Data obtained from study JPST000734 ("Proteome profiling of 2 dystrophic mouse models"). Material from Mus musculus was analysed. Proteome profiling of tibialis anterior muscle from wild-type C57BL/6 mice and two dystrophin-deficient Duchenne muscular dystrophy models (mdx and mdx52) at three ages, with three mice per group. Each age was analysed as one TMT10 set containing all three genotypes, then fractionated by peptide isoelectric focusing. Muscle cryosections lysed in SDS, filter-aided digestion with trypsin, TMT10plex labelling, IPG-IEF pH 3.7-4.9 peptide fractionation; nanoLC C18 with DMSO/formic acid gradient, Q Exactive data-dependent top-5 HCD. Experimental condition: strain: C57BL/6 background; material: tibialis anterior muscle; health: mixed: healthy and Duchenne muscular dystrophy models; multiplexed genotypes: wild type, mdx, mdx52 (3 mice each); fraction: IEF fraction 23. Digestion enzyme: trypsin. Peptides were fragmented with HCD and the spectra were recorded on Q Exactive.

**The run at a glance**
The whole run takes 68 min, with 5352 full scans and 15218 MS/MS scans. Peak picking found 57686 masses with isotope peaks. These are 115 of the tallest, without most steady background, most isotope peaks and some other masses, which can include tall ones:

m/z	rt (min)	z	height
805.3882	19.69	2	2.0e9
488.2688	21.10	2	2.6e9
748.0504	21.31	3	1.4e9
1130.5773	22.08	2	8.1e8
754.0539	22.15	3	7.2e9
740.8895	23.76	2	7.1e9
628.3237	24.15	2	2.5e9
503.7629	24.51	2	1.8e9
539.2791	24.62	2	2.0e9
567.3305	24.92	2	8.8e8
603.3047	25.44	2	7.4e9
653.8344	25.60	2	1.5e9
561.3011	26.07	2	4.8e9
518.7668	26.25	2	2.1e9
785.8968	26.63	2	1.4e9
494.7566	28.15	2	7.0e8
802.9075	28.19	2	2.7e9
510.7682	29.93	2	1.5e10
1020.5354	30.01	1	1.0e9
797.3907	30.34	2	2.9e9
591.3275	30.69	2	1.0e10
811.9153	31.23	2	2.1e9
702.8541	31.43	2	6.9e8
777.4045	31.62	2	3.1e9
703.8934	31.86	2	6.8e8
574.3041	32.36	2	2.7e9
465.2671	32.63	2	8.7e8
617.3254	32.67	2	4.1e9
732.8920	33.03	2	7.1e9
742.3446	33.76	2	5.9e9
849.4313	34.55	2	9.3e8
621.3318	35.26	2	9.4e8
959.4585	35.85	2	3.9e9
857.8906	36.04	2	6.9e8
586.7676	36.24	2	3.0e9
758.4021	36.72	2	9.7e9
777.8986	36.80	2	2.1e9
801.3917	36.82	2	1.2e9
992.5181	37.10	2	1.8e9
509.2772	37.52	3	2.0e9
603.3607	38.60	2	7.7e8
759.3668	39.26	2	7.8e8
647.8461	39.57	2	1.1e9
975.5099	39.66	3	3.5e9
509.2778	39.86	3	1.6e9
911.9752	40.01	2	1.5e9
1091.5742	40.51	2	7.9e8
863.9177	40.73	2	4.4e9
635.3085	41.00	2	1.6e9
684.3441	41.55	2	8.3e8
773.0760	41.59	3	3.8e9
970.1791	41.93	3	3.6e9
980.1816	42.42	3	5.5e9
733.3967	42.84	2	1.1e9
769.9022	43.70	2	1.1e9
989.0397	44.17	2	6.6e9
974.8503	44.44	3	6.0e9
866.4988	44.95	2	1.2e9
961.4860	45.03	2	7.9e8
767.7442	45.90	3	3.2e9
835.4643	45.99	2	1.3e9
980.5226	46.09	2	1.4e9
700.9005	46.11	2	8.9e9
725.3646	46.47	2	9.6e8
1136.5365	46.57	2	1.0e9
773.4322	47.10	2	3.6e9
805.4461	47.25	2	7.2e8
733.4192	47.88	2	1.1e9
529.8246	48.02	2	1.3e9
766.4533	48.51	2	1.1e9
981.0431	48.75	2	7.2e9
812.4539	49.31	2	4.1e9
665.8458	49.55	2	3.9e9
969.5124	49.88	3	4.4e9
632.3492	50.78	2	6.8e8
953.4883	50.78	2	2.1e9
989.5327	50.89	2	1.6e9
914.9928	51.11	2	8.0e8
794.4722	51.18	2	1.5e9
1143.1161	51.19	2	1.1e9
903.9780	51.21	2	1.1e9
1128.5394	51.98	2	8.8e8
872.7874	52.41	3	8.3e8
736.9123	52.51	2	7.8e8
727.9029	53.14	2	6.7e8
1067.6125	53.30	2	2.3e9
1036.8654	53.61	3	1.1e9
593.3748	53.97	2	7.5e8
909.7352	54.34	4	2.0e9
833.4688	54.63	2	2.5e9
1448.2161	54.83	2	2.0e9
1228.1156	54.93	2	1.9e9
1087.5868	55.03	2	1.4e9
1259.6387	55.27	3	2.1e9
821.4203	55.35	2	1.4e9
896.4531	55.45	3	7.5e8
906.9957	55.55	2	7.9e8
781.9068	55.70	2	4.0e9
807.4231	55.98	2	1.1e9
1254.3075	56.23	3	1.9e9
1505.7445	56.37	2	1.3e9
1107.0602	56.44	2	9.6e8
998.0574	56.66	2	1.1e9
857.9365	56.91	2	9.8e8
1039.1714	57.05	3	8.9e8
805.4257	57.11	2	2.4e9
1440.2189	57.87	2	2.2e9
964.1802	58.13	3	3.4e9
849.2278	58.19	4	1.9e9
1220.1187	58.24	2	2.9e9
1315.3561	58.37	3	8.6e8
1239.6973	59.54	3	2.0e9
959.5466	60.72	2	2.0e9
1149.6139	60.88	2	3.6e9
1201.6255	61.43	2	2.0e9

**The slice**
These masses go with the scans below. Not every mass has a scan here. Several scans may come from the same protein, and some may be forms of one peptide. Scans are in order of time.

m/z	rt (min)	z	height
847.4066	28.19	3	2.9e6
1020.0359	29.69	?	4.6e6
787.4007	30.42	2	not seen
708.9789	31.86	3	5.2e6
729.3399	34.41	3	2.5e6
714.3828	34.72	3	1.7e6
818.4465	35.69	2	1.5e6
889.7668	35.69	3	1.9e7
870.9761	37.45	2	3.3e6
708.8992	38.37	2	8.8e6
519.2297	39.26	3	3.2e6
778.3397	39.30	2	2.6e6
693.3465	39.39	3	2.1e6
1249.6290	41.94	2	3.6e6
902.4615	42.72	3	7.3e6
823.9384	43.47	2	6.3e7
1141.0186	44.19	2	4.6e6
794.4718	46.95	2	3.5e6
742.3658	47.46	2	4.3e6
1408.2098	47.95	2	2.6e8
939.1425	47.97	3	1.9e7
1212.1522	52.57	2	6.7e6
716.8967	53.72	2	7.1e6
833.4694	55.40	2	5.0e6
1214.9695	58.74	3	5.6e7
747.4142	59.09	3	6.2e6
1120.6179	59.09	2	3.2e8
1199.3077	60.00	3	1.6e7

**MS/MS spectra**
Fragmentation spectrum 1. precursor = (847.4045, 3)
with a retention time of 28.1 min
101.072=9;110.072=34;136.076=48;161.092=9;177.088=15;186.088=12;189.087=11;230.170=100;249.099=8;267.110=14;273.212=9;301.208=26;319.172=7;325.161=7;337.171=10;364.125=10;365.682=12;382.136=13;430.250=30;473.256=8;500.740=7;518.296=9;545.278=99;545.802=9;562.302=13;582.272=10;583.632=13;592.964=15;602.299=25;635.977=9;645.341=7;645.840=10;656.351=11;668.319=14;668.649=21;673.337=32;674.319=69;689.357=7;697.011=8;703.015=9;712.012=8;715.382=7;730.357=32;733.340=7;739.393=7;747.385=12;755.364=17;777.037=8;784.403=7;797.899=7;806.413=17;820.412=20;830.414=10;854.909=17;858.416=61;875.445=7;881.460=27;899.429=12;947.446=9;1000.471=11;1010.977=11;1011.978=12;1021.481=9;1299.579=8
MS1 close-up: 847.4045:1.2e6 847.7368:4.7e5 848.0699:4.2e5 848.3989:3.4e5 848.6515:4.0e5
Rank 1: [+229.1629]-AEDQGQYTC[+57.0215]K[+229.1629]HEDLETSA - 0.99
Protein: Titin (Ttn, A2ASS6)
Peak labels:
- Imm-Q, 101.07
- Imm-H, 110.07
- Imm-Y, 136.08
- y2, 177.09
- cleaved tag, 230.17
- a1, 273.21
- b1, 301.21
- internal-HED-H2O, 364.13
- internal-HED, 382.14
- b2, 430.25
- b3, 545.28
- a4, 645.34
- b4, 673.34
- b5, 730.36
- internal-K[+229.1629]HED, 739.39
- internal-C[+57.0215]K[+229.1629]HE, 784.40
- b10(2+), 820.41
- b6, 858.42
- b13(2+), 1010.98
- b7, 1021.48

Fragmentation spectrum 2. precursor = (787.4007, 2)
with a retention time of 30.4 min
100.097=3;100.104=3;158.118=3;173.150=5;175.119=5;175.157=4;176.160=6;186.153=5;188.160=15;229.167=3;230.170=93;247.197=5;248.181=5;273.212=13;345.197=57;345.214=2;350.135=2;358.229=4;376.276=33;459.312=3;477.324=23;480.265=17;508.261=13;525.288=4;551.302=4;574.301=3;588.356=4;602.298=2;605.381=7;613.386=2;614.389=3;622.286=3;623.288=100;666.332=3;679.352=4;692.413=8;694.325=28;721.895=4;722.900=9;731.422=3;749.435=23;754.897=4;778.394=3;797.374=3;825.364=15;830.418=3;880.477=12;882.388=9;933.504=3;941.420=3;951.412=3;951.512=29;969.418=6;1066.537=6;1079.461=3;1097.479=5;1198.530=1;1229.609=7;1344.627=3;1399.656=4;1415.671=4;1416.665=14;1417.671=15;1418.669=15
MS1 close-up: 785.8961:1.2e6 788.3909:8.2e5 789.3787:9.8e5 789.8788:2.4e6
Rank 1: [+229.1629]-DYDAMGSQTK[+229.1629] - 0.99
Protein: RuvB-like 2 (Ruvbl2, Q9WTM5)
Peak labels:
- cleaved tag, 230.17
- b1, 345.20
- internal-YDA, 350.14
- y1, 376.28
- y2-H2O, 459.31
- y2, 477.32
- a2, 480.27
- b2, 508.26
- y3-NH3, 588.36
- y3, 605.38
- b3, 623.29
- a4, 666.33
- y4, 692.41
- b4, 694.33
- y5-H2O, 731.42
- y5, 749.44
- p-H2O(2+), 778.39
- a5, 797.37
- b5, 825.36
- y6, 880.48
- b6, 882.39
- y7-H2O, 933.50
- a7, 941.42
- b7-H2O, 951.41
- y7, 951.51
- b7, 969.42
- y8, 1066.54
- b8-H2O, 1079.46
- b8, 1097.48
- b9, 1198.53
- y9, 1229.61

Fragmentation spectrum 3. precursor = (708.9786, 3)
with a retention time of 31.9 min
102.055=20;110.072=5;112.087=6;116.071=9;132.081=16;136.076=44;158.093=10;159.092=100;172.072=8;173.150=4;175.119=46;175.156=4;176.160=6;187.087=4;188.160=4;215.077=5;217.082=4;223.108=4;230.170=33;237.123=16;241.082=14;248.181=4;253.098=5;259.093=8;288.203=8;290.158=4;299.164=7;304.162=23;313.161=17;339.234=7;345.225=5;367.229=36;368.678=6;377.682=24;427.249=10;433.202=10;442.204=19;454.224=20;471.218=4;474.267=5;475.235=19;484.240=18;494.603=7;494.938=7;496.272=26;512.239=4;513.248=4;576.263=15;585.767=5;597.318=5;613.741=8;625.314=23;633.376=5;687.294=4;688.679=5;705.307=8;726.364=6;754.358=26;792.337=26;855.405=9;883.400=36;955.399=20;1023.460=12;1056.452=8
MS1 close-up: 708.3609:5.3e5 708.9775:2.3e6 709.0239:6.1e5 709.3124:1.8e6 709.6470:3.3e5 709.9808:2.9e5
Rank 1: [+229.1629]-HEEEEWTYSEE[+14.0157]EER - 0.80; [+229.1629]-HEEEEWTYSEEE[+14.0157]ER - 0.05; something unlisted - 0.15
The doubt is over which residue is modified.
Protein: Titin (Ttn, A2ASS6)
Peak labels for the leading candidate:
- Imm-E, 102.06
- Imm-H, 110.07
- Imm-R-NH3, 112.09
- Imm-Y, 136.08
- y1-NH3, 158.09
- Imm-W, 159.09
- y1, 175.12
- internal-SE, 217.08
- cleaved tag, 230.17
- internal-EE-H2O, 241.08
- internal-EE, 259.09
- y2, 304.16
- b3(2+), 313.16
- a1, 339.23
- b1, 367.23
- b4-H2O(2+), 368.68
- b4(2+), 377.68
- y3, 433.20
- b5(2+), 442.20
- b2, 496.27
- y4, 576.26
- b7(2+), 585.77
- a3, 597.32
- b3, 625.31
- y5-H2O, 687.29
- y5, 705.31
- a4, 726.36
- b4, 754.36
- y6, 792.34
- a5, 855.41
- b5, 883.40
- y7, 955.40
- y8, 1056.45

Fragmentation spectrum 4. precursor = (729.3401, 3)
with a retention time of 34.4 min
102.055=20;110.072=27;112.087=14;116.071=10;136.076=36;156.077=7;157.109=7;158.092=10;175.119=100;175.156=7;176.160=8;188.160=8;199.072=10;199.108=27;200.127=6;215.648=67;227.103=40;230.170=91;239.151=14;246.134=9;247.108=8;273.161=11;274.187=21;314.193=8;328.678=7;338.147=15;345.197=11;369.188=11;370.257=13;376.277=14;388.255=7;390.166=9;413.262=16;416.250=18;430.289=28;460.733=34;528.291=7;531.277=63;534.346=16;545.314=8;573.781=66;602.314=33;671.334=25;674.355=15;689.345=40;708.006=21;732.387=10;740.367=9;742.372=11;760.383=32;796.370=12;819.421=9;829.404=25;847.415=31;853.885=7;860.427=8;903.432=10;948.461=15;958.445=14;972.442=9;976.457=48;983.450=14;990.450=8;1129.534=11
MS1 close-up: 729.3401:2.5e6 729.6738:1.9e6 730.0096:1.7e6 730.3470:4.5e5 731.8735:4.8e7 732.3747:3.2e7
Rank 1: [+229.1629]-WDASASEPEYM[+15.9949]EDVRR - 0.99
Protein: Mitofusin-1 (Mfn1, Q811U4)
Peak labels:
- Imm-E, 102.06
- Imm-R-NH3, 112.09
- Imm-Y, 136.08
- y1-H2O, 157.11
- y1-NH3, 158.09
- y1, 175.12
- internal-EP-CO, 199.11
- y3(2+), 215.65
- internal-EP, 227.10
- cleaved tag, 230.17
- y4(2+), 273.16
- y2-NH3, 314.19
- y5-H2O(2+), 328.68
- a1, 388.26
- internal-PEY, 390.17
- y3-NH3, 413.26
- b1, 416.25
- y3, 430.29
- y4-NH3, 528.29
- b2, 531.28
- y4, 545.31
- b3, 602.31
- b4-H2O, 671.33
- y5, 674.36
- b4, 689.35
- p-CH4SO(3+), 708.01
- a5, 732.39
- b5-H2O, 742.37
- b5, 760.38
- a6, 819.42
- b6-H2O, 829.40
- b6, 847.42
- a7, 948.46
- b7-H2O, 958.45
- b7, 976.46

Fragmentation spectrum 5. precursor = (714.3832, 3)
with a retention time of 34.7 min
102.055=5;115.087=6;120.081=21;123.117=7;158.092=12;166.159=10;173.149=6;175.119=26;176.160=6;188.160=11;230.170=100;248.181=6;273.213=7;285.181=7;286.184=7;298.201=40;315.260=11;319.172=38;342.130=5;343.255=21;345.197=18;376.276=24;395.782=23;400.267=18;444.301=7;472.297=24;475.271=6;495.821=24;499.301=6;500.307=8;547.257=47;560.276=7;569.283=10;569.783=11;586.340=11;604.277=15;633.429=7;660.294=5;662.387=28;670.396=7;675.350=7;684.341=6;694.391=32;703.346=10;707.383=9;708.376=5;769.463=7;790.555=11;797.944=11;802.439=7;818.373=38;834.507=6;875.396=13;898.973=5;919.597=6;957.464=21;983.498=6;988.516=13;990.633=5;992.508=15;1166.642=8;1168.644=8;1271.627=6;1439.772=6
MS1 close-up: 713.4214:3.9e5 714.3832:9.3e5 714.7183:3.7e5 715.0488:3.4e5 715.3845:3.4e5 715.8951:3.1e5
Rank 1: [+229.1629]-DSDGVDGFEAEGK[+229.1629]K[+229.1629] - 0.99
Protein: Zinc finger RNA-binding protein (Zfr, O88532)
Peak labels:
- Imm-E, 102.06
- Imm-F, 120.08
- cleaved tag, 230.17
- b1, 345.20
- y1, 376.28
- y3(2+), 395.78
- y5(2+), 495.82
- b3, 547.26
- b4, 604.28
- y8(2+), 662.39
- a5, 675.35
- b5, 703.35
- p-H2O(3+), 708.38
- y3, 790.56
- y11(2+), 797.94
- b6, 818.37
- b7, 875.40
- y13(2+), 898.97
- y4, 919.60
- y5, 990.63

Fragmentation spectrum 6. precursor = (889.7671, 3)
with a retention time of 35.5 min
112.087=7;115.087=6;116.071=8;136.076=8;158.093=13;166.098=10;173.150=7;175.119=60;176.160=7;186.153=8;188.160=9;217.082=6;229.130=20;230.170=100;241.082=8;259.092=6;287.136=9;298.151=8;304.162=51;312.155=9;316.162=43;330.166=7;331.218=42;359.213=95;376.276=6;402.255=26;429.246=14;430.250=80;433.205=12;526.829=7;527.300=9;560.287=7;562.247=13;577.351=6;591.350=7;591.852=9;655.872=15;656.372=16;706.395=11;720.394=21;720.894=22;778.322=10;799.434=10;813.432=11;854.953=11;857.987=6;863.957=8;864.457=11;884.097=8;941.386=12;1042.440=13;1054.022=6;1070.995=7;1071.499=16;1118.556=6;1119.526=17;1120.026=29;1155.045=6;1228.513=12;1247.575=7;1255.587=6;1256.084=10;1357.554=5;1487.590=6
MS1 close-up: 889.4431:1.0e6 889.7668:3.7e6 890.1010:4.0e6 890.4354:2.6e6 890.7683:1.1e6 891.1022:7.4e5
Rank 1: [+229.1629]-EAPPAK[+229.1629]EEEWTYSEEEER - 0.99
Protein: a variant or close relative of Titin (Ttn, A2ASS6)
Peak labels:
- Imm-R-NH3, 112.09
- Imm-Y, 136.08
- y1-NH3, 158.09
- y1, 175.12
- internal-SE, 217.08
- cleaved tag, 230.17
- internal-EE-H2O, 241.08
- internal-EE, 259.09
- y2-NH3, 287.14
- y2, 304.16
- a1, 331.22
- b1, 359.21
- a2, 402.26
- b2, 430.25
- y3, 433.21
- b6(2+), 526.83
- b3, 527.30
- y4, 562.25
- b7(2+), 591.35
- b7(2+)+i, 591.85
- b8(2+), 655.87
- b8(2+)+i, 656.37
- b9(2+), 720.39
- b9(2+)+i, 720.89
- y6, 778.32
- b10(2+), 813.43
- b11-H2O(2+), 854.95
- b11(2+), 863.96
- b11(2+)+i, 864.46
- p-NH3(3+), 884.10
- y7, 941.39
- y8, 1042.44
- y15(2+), 1071.00
- y15(2+)+i, 1071.50
- y16(2+), 1119.53
- y16(2+)+i, 1120.03
- y17(2+), 1155.05
- y9, 1228.51
- y10, 1357.55

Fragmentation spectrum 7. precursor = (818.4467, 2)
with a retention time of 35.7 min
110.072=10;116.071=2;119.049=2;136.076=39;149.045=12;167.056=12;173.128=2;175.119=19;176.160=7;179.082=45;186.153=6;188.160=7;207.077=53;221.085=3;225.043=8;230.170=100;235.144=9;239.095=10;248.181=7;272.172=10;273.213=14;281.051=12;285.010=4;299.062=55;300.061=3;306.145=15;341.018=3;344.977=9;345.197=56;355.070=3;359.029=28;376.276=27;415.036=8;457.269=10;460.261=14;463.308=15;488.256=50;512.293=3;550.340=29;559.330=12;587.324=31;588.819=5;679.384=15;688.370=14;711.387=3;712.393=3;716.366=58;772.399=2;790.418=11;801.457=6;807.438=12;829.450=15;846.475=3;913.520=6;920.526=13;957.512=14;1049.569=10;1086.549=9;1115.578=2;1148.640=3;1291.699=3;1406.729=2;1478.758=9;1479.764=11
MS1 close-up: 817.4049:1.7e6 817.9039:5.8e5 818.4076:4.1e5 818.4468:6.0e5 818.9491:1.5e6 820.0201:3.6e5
Rank 1: [+229.1629]-DE[+14.0157]VEIQESSK[+229.1629] - 0.90
Protein: Titin (Ttn, A2ASS6)
Peak labels:
- cleaved tag, 230.17
- b1, 345.20
- y1, 376.28
- a2, 460.26
- y2, 463.31
- b2, 488.26
- y3, 550.34
- a3, 559.33
- b3, 587.32
- y4, 679.38
- a4, 688.37
- b4, 716.37
- y5-NH3, 790.42
- a5, 801.46
- y5, 807.44
- b5, 829.45
- y6, 920.53
- b6, 957.51
- y7, 1049.57
- b7, 1086.55
- y8, 1148.64
- y9, 1291.70

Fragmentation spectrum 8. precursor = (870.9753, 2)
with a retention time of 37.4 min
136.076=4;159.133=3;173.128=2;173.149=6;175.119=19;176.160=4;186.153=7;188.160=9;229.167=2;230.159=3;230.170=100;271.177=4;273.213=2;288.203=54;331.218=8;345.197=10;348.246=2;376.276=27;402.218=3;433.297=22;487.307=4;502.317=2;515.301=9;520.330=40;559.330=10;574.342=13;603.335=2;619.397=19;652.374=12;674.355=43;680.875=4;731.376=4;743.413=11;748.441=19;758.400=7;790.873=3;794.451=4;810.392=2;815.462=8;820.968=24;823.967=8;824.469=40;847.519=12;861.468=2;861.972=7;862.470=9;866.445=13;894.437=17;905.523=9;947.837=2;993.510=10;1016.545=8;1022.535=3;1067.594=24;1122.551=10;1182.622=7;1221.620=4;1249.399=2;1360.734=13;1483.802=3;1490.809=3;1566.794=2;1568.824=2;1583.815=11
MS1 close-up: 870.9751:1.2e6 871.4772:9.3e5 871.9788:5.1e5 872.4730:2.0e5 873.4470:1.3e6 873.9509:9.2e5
Rank 1: [+229.1629]-TK[+100.0160]DGYVEVSGK[+229.1629] - 0.90
Protein: Heat shock protein beta-8 (Hspb8, Q9JK92)
Peak labels:
- Imm-Y, 136.08
- cleaved tag, 230.17
- b1, 331.22
- y1, 376.28
- y2, 433.30
- y3-H2O, 502.32
- y3, 520.33
- b2, 559.33
- y4, 619.40
- b3, 674.36
- b4, 731.38
- y5, 748.44
- p-H2O(2+), 861.97
- p-H2O(2+)+i, 862.47
- a5, 866.45
- b5, 894.44
- b6, 993.51
- y8, 1067.59
- b7, 1122.55
- y9, 1182.62
- b8, 1221.62

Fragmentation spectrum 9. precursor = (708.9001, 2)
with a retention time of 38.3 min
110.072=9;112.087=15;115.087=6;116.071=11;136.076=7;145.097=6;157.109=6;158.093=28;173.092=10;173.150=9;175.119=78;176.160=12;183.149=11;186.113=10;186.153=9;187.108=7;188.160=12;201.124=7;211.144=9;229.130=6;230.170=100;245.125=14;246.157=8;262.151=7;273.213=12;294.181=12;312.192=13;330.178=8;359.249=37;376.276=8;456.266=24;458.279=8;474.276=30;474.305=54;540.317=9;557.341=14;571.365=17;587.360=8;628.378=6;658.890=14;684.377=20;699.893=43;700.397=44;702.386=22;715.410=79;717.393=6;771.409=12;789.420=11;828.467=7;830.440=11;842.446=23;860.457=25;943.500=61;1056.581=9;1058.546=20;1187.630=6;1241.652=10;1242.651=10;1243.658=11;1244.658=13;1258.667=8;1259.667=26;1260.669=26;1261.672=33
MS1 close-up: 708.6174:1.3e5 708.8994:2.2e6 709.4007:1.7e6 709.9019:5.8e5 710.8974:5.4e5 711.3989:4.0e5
Rank 1: [+229.1629]-IK[+100.0160]EQDLVSR - 0.90
Protein: Titin (Ttn, A2ASS6)
Peak labels:
- Imm-R-NH3, 112.09
- y1-H2O, 157.11
- y1-NH3, 158.09
- y1, 175.12
- cleaved tag, 230.17
- y2-NH3, 245.13
- y2, 262.15
- y4, 474.31
- b2, 571.37
- p-H2O(2+), 699.89
- p-H2O(2+)+i, 700.40
- y6, 717.39
- b4, 828.47
- b5, 943.50
- b6, 1056.58

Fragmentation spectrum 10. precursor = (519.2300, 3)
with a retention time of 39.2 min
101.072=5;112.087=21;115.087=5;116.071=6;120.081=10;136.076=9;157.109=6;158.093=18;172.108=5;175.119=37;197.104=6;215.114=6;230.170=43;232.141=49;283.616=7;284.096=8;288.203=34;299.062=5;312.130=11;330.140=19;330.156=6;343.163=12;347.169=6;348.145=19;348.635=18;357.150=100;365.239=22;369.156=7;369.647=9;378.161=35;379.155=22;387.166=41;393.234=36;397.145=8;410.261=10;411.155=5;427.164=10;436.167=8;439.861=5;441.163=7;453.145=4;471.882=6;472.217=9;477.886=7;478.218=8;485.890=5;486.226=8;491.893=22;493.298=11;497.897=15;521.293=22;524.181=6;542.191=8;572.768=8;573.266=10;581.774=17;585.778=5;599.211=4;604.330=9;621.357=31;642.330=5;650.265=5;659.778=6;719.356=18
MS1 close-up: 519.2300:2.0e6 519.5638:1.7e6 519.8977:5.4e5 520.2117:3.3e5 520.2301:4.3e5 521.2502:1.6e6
Rank 1: [+229.1629]-YQM[+15.9949]DFLQDGR with a calcium ion in place of two protons (+37.947 Da); the site is not settled - 0.90
Protein: Titin (Ttn, A2ASS6)
Peak labels:
- Imm-Q, 101.07
- Imm-R-NH3, 112.09
- Imm-F, 120.08
- Imm-Y, 136.08
- y1-H2O, 157.11
- y1-NH3, 158.09
- y1, 175.12
- y2-NH3, 215.11
- cleaved tag, 230.17
- y2, 232.14
- a1, 365.24
- y6-H2O(2+), 378.16
- y6(2+), 387.17
- b1, 393.23
- y7-NH3(2+), 436.17
- a2, 493.30
- p-CH4SO(3+), 497.90
- b2, 521.29
- internal-FLQD[+37.9469], 542.19
- b3-CH4SO, 604.33
- b4-CH4SO, 719.36

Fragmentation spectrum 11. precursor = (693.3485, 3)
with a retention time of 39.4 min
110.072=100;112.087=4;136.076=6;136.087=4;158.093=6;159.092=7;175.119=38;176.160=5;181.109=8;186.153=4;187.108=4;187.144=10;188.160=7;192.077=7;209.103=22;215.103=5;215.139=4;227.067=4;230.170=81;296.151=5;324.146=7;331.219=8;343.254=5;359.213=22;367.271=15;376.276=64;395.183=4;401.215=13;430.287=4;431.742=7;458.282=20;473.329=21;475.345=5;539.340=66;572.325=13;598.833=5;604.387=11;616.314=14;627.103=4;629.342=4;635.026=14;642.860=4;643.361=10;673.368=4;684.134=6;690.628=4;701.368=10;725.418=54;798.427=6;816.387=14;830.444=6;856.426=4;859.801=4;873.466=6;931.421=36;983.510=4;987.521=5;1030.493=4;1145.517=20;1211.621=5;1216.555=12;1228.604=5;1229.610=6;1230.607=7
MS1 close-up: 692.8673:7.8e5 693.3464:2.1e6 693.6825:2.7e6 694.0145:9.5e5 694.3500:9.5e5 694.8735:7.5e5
Rank 1: [+229.1629]-EVNEDDVDAHWYK[+229.1629] - 0.99
Protein: Titin (Ttn, A2ASS6)
Peak labels:
- Imm-H, 110.07
- Imm-Y, 136.08
- Imm-W, 159.09
- internal-AH-CO, 181.11
- internal-DV-CO, 187.11
- internal-AH, 209.10
- internal-DV, 215.10
- cleaved tag, 230.17
- internal-HW-CO, 296.15
- internal-HW, 324.15
- a1, 331.22
- b1, 359.21
- y1, 376.28
- internal-AHW, 395.18
- a2, 430.29
- y4(2+), 431.74
- b2, 458.28
- y2, 539.34
- b3, 572.33
- a4, 673.37
- b4, 701.37
- y3, 725.42
- b5, 816.39
- b6, 931.42
- b7, 1030.49
- b8, 1145.52
- b9, 1216.56

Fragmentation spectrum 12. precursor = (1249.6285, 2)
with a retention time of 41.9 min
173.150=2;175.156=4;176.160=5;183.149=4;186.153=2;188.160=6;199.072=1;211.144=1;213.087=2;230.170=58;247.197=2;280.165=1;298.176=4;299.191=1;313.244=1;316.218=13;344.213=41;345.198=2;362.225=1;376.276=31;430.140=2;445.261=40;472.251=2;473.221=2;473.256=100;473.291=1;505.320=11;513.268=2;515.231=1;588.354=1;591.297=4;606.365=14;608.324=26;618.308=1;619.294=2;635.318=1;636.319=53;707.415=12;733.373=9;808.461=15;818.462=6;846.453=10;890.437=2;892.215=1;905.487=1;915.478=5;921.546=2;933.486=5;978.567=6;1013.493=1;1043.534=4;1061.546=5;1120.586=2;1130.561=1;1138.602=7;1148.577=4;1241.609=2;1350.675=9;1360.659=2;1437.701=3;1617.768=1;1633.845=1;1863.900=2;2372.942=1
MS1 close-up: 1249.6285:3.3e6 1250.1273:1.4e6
Rank 1: [+229.1629]-NEYPLSQSPN[+0.9840]C[+57.0215]GITTTEK[+229.1629] - 0.98
Protein: Titin (Ttn, A2ASS6)
Peak labels:
- internal-PL-CO, 183.15
- internal-PL, 211.14
- internal-PN[+0.9840], 213.09
- cleaved tag, 230.17
- internal-PLS-H2O, 280.17
- internal-PLS, 298.18
- a1, 316.22
- b1, 344.21
- y1, 376.28
- internal-PN[+0.9840]C[+57.0215]G, 430.14
- a2, 445.26
- b2, 473.26
- y2, 505.32
- internal-PLSQS, 513.27
- y3-H2O, 588.35
- y3, 606.37
- a3, 608.32
- b3-H2O, 618.31
- b3-NH3, 619.29
- b3, 636.32
- y4, 707.42
- b4, 733.37
- y5, 808.46
- a5, 818.46
- b5, 846.45
- b6-H2O, 915.48
- y6, 921.55
- b6, 933.49
- y7, 978.57
- b7-H2O, 1043.53
- b7, 1061.55
- y8-H2O, 1120.59
- b8-H2O, 1130.56
- y8, 1138.60
- b8, 1148.58
- y10, 1350.68
- b10, 1360.66
- y11, 1437.70

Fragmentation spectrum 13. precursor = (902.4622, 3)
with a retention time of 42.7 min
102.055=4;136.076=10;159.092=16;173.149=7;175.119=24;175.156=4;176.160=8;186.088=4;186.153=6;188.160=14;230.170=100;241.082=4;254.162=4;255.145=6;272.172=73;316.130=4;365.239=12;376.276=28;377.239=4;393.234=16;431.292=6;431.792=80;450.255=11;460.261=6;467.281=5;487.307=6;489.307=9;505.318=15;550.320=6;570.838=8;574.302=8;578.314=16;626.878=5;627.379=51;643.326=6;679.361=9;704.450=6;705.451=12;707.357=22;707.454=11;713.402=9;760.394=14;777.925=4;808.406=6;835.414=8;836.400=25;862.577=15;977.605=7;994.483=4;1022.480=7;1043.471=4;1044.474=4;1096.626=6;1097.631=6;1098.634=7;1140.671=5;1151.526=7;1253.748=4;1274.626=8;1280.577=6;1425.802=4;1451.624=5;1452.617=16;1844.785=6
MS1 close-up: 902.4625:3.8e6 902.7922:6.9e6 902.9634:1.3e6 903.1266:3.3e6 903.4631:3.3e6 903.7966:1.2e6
Rank 1: [+229.1629]-YGQEQ[+0.9840]WEEGDLYDK[+229.1629]EK[+229.1629] - 0.90
Protein: Titin (Ttn, A2ASS6)
Peak labels:
- Imm-E, 102.06
- Imm-Y, 136.08
- Imm-W, 159.09
- internal-GQ, 186.09
- cleaved tag, 230.17
- internal-Q[+0.9840]W, 316.13
- a1, 365.24
- y1, 376.28
- b1, 393.23
- y3(2+), 431.79
- b2, 450.26
- y2-H2O, 487.31
- y4(2+), 489.31
- y2, 505.32
- a3, 550.32
- y5(2+), 570.84
- b3, 578.31
- y6(2+), 627.38
- a4, 679.36
- b4, 707.36
- y8(2+), 713.40
- y9(2+), 777.93
- a5, 808.41
- b5, 836.40
- y3, 862.58
- y4, 977.61
- a6, 994.48
- b6, 1022.48
- y5, 1140.67
- b7, 1151.53
- y6, 1253.75
- y8, 1425.80
- b10, 1452.62

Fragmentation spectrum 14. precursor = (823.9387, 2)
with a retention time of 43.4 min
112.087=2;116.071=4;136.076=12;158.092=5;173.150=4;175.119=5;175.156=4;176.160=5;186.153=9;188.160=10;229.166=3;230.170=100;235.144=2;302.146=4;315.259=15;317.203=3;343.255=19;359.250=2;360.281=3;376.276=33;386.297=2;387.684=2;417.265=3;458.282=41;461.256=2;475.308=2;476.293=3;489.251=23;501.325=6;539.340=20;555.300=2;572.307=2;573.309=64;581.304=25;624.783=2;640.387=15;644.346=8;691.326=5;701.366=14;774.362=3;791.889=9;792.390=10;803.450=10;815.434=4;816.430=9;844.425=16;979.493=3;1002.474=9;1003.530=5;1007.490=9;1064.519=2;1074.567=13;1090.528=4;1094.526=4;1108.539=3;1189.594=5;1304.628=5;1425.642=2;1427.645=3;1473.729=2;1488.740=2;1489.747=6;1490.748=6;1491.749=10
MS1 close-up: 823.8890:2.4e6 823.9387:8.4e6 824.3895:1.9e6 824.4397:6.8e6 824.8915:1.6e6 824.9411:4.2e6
Rank 1: [+229.1629]-LDDAGE[+14.0157]YTYK[+229.1629] - 0.90
Protein: Titin (Ttn, A2ASS6)
Peak labels:
- Imm-Y, 136.08
- cleaved tag, 230.17
- a1, 315.26
- b1, 343.26
- y1-NH3, 359.25
- y1, 376.28
- b2, 458.28
- y2, 539.34
- b3-H2O, 555.30
- b3, 573.31
- y3, 640.39
- b4, 644.35
- b5, 701.37
- y4, 803.45
- a6, 816.43
- b6, 844.43
- a7, 979.49
- y6, 1003.53
- b7, 1007.49
- y7, 1074.57
- b8-H2O, 1090.53
- b8, 1108.54
- y8, 1189.59
- y9, 1304.63

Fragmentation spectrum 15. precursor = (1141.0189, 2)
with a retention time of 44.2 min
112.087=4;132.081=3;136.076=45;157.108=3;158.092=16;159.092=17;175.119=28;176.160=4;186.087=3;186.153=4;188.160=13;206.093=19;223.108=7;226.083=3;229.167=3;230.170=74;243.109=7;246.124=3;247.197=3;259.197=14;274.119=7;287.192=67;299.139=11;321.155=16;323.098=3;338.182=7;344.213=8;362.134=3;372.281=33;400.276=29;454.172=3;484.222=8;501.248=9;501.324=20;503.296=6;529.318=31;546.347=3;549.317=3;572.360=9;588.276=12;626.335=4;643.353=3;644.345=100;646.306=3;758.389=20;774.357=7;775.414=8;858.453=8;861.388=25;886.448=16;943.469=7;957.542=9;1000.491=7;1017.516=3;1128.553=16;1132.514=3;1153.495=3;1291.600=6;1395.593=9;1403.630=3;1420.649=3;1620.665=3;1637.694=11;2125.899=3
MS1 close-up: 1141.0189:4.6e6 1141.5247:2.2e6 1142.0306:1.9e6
Rank 1: [+229.1629]-GLEDNQGGQYESWSYYR - 0.99
Protein: DnaJ homolog subfamily C member 10 (Dnajc10, Q9DC23)
Peak labels:
- Imm-R-NH3, 112.09
- Imm-Y, 136.08
- y1-H2O, 157.11
- y1-NH3, 158.09
- Imm-W, 159.09
- y1, 175.12
- internal-QG, 186.09
- cleaved tag, 230.17
- internal-NQ, 243.11
- internal-SW-CO, 246.12
- a1, 259.20
- internal-SW, 274.12
- b1, 287.19
- y2-NH3, 321.16
- y2, 338.18
- a2, 372.28
- b2, 400.28
- y3-NH3, 484.22
- y3, 501.25
- a3, 501.32
- b3, 529.32
- y4, 588.28
- b4-H2O, 626.34
- b4, 644.35
- b5, 758.39
- y5, 774.36
- a6, 858.45
- y6, 861.39
- b6, 886.45
- b7, 943.47
- b8, 1000.49
- b9, 1128.55
- p-NH3(2+), 1132.51
- y8, 1153.50
- b10, 1291.60
- y11, 1395.59
- b11-NH3, 1403.63
- b11, 1420.65
- y13-NH3, 1620.67
- y13, 1637.69

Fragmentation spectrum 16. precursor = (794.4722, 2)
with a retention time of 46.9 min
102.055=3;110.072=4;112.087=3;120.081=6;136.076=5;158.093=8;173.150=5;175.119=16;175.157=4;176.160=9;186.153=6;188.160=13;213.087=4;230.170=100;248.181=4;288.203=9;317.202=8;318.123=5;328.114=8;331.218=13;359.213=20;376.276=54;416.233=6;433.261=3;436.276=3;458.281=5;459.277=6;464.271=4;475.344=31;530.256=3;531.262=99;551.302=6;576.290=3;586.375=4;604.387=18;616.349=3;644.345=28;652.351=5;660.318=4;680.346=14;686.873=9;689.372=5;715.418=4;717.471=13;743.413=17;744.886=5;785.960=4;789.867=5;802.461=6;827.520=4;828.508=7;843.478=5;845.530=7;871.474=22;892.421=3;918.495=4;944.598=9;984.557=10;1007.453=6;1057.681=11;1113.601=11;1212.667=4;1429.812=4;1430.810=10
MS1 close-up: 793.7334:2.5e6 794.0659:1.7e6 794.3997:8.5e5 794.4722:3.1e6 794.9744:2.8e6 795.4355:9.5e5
Rank 1: [+229.1629]-EGDIVQLEVK[+229.1629] - 0.99
Protein: Titin (Ttn, A2ASS6)
Peak labels:
- Imm-E, 102.06
- cleaved tag, 230.17
- a1, 331.22
- b1, 359.21
- y1, 376.28
- b2, 416.23
- y2, 475.34
- b3, 531.26
- y3-H2O, 586.38
- y3, 604.39
- a4, 616.35
- b4, 644.35
- a5, 715.42
- y4, 717.47
- b5, 743.41
- p-NH3(2+), 785.96
- y5-H2O, 827.52
- y5-NH3, 828.51
- a6, 843.48
- y5, 845.53
- b6, 871.47
- y6, 944.60
- b7, 984.56
- y7, 1057.68
- b8, 1113.60
- b9, 1212.67

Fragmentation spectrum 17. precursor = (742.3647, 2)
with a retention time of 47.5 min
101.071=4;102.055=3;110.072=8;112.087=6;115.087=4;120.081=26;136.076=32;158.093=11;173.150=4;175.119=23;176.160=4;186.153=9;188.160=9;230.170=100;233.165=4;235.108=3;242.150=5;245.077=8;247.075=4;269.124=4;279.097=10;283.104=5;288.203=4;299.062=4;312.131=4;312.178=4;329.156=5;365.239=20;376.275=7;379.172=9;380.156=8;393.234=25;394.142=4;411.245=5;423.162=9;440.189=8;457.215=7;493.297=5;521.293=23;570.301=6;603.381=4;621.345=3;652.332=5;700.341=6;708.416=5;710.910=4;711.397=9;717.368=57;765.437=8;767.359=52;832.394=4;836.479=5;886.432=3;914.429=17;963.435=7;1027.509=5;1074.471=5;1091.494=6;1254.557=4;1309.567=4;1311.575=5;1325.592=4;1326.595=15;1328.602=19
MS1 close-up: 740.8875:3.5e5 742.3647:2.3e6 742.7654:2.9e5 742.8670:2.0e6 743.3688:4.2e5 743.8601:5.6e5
Against scan 10, the neutral mass is about 71.95 Da lighter. Recurring here: scan 10's b1, b2 and y1.
Rank 1: [+229.1629]-YQMDFLQD[-18.0106]GR - 0.85; something unlisted - 0.15
Protein: Titin (Ttn, A2ASS6)
Peak labels:
- Imm-Q, 101.07
- Imm-R-NH3, 112.09
- Imm-F, 120.08
- Imm-Y, 136.08
- y1-NH3, 158.09
- y1, 175.12
- cleaved tag, 230.17
- internal-LQ, 242.15
- internal-MD, 247.08
- internal-QD[-18.0106]G, 283.10
- y3-NH3, 312.13
- y3, 329.16
- a1, 365.24
- b1, 393.23
- internal-MDF, 394.14
- y4-NH3, 440.19
- y4, 457.22
- a2, 493.30
- b2, 521.29
- y5, 570.30
- b3, 652.33
- y6-NH3, 700.34
- y6, 717.37
- b4, 767.36
- y7, 832.39
- a5, 886.43
- b5, 914.43
- y8, 963.44
- b6, 1027.51
- y9-NH3, 1074.47
- y9, 1091.49

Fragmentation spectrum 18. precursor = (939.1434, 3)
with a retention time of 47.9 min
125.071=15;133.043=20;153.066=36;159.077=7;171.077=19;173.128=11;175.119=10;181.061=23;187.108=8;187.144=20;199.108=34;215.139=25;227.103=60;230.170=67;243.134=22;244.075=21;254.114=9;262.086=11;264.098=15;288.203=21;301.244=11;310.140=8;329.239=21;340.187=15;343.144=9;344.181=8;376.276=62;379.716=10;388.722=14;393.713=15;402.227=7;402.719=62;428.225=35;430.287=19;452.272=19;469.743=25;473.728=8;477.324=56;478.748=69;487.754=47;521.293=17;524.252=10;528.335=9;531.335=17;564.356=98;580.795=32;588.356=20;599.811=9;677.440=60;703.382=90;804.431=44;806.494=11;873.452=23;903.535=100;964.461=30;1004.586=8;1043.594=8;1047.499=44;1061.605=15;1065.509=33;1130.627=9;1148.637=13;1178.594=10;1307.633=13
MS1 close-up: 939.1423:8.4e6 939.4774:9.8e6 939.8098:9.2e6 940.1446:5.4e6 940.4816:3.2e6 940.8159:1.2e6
Rank 1: [+229.1629]-VTTGDTC[+57.0215]TLEC[+57.0215]TVSGTPELSTK[+229.1629] - 0.99
Protein: Titin (Ttn, A2ASS6)
Peak labels:
- Imm-C(cam), 133.04
- internal-TG, 159.08
- internal-VS, 187.11
- internal-TL-CO, 187.14
- internal-TP, 199.11
- internal-TL, 215.14
- internal-PE, 227.10
- cleaved tag, 230.17
- internal-LE, 243.13
- internal-TC[+57.0215]-H2O, 244.08
- internal-TC[+57.0215], 262.09
- a1, 301.24
- b1, 329.24
- internal-PEL, 340.19
- internal-TLE, 344.18
- y1, 376.28
- b2, 430.29
- y6(2+), 452.27
- y2, 477.32
- b3, 531.34
- y3, 564.36
- b4, 588.36
- y4, 677.44
- b5, 703.38
- b6, 804.43
- y6, 903.54
- b7, 964.46
- y7, 1004.59
- y8-H2O, 1043.59
- b8-H2O, 1047.50
- y8, 1061.61
- b8, 1065.51
- y9-H2O, 1130.63
- y9, 1148.64
- b9, 1178.59
- b10, 1307.63

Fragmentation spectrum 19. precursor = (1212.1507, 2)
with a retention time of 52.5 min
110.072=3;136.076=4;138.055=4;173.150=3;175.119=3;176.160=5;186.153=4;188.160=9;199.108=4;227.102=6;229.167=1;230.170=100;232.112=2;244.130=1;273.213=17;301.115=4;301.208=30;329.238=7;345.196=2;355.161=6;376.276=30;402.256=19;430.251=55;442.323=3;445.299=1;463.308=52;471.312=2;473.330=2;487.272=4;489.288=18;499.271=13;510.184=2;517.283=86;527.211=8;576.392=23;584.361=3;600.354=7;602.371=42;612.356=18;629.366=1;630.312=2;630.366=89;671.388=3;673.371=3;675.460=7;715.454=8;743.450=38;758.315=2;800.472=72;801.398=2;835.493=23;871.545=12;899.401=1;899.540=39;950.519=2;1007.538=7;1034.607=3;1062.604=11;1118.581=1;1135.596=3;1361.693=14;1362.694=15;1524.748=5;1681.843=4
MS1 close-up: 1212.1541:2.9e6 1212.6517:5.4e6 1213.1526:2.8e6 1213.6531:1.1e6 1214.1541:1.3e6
Rank 1: [+229.1629]-AESLIGVYPEQGDC[+57.0215]VISK[+229.1629] - 0.99
Protein: Structural maintenance of chromosomes protein 1A (Smc1a, Q9CU62)
Peak labels:
- Imm-Y, 136.08
- internal-PE-CO, 199.11
- internal-PE, 227.10
- cleaved tag, 230.17
- a1, 273.21
- internal-QGD, 301.12
- b1, 301.21
- internal-PEQ, 355.16
- y1, 376.28
- a2, 402.26
- b2, 430.25
- y2-H2O, 445.30
- y2, 463.31
- a3, 489.29
- b3-H2O, 499.27
- b3, 517.28
- internal-PEQGD, 527.21
- y3, 576.39
- a4, 602.37
- b4-H2O, 612.36
- b4, 630.37
- y4, 675.46
- a5, 715.45
- b5, 743.45
- b6, 800.47
- y5, 835.49
- a7, 871.55
- b7, 899.54
- y6, 950.52
- y7, 1007.54
- a8, 1034.61
- b8, 1062.60
- y8-NH3, 1118.58
- y8, 1135.60
- y10, 1361.69
- y10+i, 1362.69
- y11, 1524.75

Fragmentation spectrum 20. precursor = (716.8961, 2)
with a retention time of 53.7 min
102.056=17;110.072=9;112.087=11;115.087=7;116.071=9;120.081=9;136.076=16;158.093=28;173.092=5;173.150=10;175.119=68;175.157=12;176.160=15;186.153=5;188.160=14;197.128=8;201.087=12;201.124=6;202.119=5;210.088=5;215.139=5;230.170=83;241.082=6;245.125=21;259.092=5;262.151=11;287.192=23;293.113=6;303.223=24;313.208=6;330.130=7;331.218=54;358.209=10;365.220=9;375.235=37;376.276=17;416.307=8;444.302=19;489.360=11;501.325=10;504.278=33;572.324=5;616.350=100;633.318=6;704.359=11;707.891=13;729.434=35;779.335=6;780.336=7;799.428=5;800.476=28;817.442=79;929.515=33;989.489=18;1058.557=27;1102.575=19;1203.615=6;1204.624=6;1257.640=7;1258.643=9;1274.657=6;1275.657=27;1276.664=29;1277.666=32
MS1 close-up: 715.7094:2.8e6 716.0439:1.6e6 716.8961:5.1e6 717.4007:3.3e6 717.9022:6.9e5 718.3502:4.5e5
Rank 1: [+229.1629]-TLGDLAEELSR - 0.99
Protein: Protein misato homolog 1 (Msto1, Q2YDW2)
Peak labels:
- Imm-E, 102.06
- Imm-R-NH3, 112.09
- y1-NH3, 158.09
- internal-AE-CO, 173.09
- y1, 175.12
- internal-AE, 201.09
- internal-LS, 201.12
- cleaved tag, 230.17
- internal-EE-H2O, 241.08
- y2-NH3, 245.13
- internal-EE, 259.09
- y2, 262.15
- a1, 303.22
- internal-AEE, 330.13
- b1, 331.22
- y3-NH3, 358.21
- y3, 375.24
- a2, 416.31
- b2, 444.30
- b3, 501.33
- y4, 504.28
- b4, 616.35
- y5, 633.32
- y6, 704.36
- p-H2O(2+), 707.89
- b5, 729.43
- y7-H2O, 799.43
- b6, 800.48
- y7, 817.44
- b7, 929.52
- y9, 989.49
- b8, 1058.56
- y10, 1102.58

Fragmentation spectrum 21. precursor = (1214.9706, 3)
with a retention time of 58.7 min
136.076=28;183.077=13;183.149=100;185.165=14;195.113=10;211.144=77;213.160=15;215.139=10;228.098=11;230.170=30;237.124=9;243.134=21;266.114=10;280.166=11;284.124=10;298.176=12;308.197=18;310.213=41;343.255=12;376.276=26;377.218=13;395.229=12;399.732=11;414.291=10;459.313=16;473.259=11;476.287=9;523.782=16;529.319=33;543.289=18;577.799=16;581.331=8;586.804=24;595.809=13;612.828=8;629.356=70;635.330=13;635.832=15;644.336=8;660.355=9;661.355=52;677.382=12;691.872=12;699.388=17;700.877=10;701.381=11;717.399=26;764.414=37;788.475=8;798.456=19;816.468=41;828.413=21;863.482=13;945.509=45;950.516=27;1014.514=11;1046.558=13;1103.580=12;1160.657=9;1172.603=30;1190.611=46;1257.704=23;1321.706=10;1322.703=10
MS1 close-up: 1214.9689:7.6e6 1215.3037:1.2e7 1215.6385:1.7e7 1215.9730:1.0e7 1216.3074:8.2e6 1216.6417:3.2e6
Rank 1: [+229.1629]-LADTSVETGSPIVLEATYSGTPPISVSW[+31.9898]M[+15.9949]K[+229.1629] - 0.40; something unlisted - 0.60
Protein: Titin (Ttn, A2ASS6), if the peptide is right
Peak labels:
- Imm-Y, 136.08
- cleaved tag, 230.17
- internal-SPI-H2O, 280.17
- internal-SPI, 298.18
- internal-PPI, 308.20
- internal-PIV, 310.21
- b1, 343.26
- y1, 376.28
- internal-PPIS, 395.23
- b2, 414.29
- y2-CH4SO, 459.31
- b3, 529.32
- internal-PPISVS, 581.33
- y8(2+), 612.83
- y9-CH4SO(2+), 629.36
- y9(2+), 661.36
- y3-CH4SO, 677.38
- b5-H2O, 699.39
- b5, 717.40
- y4-CH4SO, 764.41
- a6, 788.48
- b6-H2O, 798.46
- b6, 816.47
- y4, 828.41
- y5-CH4SO, 863.48
- b7, 945.51
- y6-CH4SO, 950.52
- y6, 1014.51
- b8, 1046.56
- b9, 1103.58
- y8-CH4SO, 1160.66
- b10-H2O, 1172.60
- b10, 1190.61
- y9-CH4SO, 1257.70
- y9, 1321.71
- y9+i, 1322.70

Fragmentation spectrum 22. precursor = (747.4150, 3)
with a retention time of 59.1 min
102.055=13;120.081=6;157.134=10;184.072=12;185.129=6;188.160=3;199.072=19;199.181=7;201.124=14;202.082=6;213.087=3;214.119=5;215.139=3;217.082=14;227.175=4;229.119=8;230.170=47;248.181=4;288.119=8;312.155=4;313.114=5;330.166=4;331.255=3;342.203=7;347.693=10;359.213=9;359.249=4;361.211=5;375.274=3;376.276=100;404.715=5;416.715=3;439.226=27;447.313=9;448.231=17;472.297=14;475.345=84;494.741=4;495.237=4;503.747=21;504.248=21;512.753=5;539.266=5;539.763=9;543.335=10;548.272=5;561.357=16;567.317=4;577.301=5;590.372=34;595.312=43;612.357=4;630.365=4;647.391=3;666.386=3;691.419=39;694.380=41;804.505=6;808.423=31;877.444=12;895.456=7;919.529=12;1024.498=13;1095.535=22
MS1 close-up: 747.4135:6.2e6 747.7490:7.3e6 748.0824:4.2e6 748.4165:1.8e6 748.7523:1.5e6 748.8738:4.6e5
Rank 1: [+229.1629]-MSFVNSEAILDITDVK[+229.1629] - 0.99
Protein: Titin (Ttn, A2ASS6)
Peak labels:
- Imm-E, 102.06
- Imm-F, 120.08
- internal-AI-CO, 157.13
- internal-NS-H2O, 184.07
- internal-AI, 185.13
- internal-SE-H2O, 199.07
- internal-IL-CO, 199.18
- internal-LD-CO, 201.12
- internal-NS, 202.08
- internal-VN, 214.12
- internal-IT, 215.14
- internal-SE, 217.08
- internal-IL, 227.18
- internal-LD, 229.12
- cleaved tag, 230.17
- internal-SEA, 288.12
- internal-DIT-H2O, 312.16
- internal-DIT, 330.17
- internal-ILD, 342.20
- y1-NH3, 359.25
- b1, 361.21
- y1, 376.28
- y2, 475.35
- a3, 567.32
- b3-H2O, 577.30
- y3, 590.37
- b3, 595.31
- a4, 666.39
- y4, 691.42
- b4, 694.38
- y5, 804.51
- b5, 808.42
- b6-H2O, 877.44
- b6, 895.46
- y6, 919.53
- b7, 1024.50
- b8, 1095.54

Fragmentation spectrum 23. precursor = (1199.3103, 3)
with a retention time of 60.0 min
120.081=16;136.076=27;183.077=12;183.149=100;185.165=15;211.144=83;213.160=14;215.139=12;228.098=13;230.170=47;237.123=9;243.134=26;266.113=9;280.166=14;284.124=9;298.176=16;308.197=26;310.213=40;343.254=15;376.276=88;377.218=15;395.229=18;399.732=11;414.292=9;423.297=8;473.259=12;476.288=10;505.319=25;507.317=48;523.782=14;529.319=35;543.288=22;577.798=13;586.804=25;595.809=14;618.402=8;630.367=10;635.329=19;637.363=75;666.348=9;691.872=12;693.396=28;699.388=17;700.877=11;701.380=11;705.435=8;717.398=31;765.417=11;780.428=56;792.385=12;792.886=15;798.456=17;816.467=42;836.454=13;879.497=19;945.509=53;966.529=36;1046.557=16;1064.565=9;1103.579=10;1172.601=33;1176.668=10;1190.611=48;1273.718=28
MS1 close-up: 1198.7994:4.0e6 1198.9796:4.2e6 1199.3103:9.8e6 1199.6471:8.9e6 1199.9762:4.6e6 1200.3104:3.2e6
Rank 1: [+229.1629]-LADTSVETGSPIVLEATYSGTPPISVSWMK[+229.1629] at M+1 - 0.99
Protein: Titin (Ttn, A2ASS6)
Peak labels:
- Imm-Y, 136.08
- internal-PI-CO, 183.15
- internal-IV-CO, 185.17
- internal-PI, 211.14
- internal-IV, 213.16
- internal-LE-CO, 215.14
- cleaved tag, 230.17
- internal-LE, 243.13
- internal-SPI-H2O, 280.17
- internal-SPI, 298.18
- internal-PPI, 308.20
- internal-PIV, 310.21
- b1, 343.25
- y1, 376.28
- internal-PPIS, 395.23
- b2, 414.29
- internal-PIVL, 423.30
- y2, 507.32
- b3, 529.32
- b4, 630.37
- y9(2+), 637.36
- y3, 693.40
- b5-H2O, 699.39
- b5, 717.40
- y4, 780.43
- b6-H2O, 798.46
- b6, 816.47
- y5, 879.50
- b7, 945.51
- y6, 966.53
- b8, 1046.56
- b9, 1103.58
- b10-H2O, 1172.60
- y8, 1176.67
- b10, 1190.61
- y9, 1273.72

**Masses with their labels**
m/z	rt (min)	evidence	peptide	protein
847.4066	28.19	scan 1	[+229.1629]-AEDQGQYTC[+57.0215]K[+229.1629]HEDLETSA	Ttn
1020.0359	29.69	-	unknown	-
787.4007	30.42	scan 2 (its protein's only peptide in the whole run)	[+229.1629]-DYDAMGSQTK[+229.1629]	Ruvbl2 (rests on one peptide)
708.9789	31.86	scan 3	[+229.1629]-HEEEEWTYSEE[+14.0157]EER (site uncertain)	Ttn
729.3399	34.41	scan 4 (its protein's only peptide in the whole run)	[+229.1629]-WDASASEPEYM[+15.9949]EDVRR	Mfn1 (rests on one peptide)
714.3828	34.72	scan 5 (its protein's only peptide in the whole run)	[+229.1629]-DSDGVDGFEAEGK[+229.1629]K[+229.1629]	Zfr (rests on one peptide)
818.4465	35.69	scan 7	[+229.1629]-DE[+14.0157]VEIQESSK[+229.1629]	Ttn
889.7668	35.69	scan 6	[+229.1629]-EAPPAK[+229.1629]EEEWTYSEEEER	a variant or close relative of Ttn
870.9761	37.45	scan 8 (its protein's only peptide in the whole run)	[+229.1629]-TK[+100.0160]DGYVEVSGK[+229.1629]	Hspb8 (rests on one peptide)
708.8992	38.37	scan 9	[+229.1629]-IK[+100.0160]EQDLVSR	Ttn
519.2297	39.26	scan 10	[+229.1629]-YQM[+15.9949]DFLQDGR, carrying a calcium ion in place of two protons (+37.947 Da) at an undetermined site	Ttn
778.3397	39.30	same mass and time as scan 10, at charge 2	[+229.1629]-YQM[+15.9949]DFLQDGR with a calcium ion in place of two protons (+37.947 Da); the site is not settled	Ttn
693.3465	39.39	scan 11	[+229.1629]-EVNEDDVDAHWYK[+229.1629]	Ttn
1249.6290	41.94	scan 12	[+229.1629]-NEYPLSQSPN[+0.9840]C[+57.0215]GITTTEK[+229.1629]	Ttn
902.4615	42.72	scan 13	[+229.1629]-YGQEQ[+0.9840]WEEGDLYDK[+229.1629]EK[+229.1629]	Ttn
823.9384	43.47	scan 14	[+229.1629]-LDDAGE[+14.0157]YTYK[+229.1629]	Ttn
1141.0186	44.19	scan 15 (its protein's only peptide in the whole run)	[+229.1629]-GLEDNQGGQYESWSYYR	Dnajc10 (rests on one peptide)
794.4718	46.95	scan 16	[+229.1629]-EGDIVQLEVK[+229.1629]	Ttn
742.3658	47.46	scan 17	[+229.1629]-YQMDFLQD[-18.0106]GR	Ttn
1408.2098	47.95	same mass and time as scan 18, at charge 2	[+229.1629]-VTTGDTC[+57.0215]TLEC[+57.0215]TVSGTPELSTK[+229.1629]	Ttn
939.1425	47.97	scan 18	[+229.1629]-VTTGDTC[+57.0215]TLEC[+57.0215]TVSGTPELSTK[+229.1629]	Ttn
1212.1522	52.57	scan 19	[+229.1629]-AESLIGVYPEQGDC[+57.0215]VISK[+229.1629]	Smc1a
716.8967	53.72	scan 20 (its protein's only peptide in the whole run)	[+229.1629]-TLGDLAEELSR	Msto1 (rests on one peptide)
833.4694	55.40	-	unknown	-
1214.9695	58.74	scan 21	[+229.1629]-LADTSVETGSPIVLEATYSGTPPISVSW[+31.9898]M[+15.9949]K[+229.1629] (only a guess)	Ttn, if the peptide is right
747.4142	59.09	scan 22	[+229.1629]-MSFVNSEAILDITDVK[+229.1629]	Ttn
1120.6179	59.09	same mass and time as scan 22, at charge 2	[+229.1629]-MSFVNSEAILDITDVK[+229.1629]	Ttn
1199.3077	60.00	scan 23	[+229.1629]-LADTSVETGSPIVLEATYSGTPPISVSWMK[+229.1629] at M+1	Ttn

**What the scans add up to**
- Scans 1, 3, 6, 7, 9, 10, 11, 12, 13, 14, 16, 17, 18, 22 and 23: 14 peptides of Titin (Ttn, A2ASS6) or of its close relatives. Scan 21 may belong here too.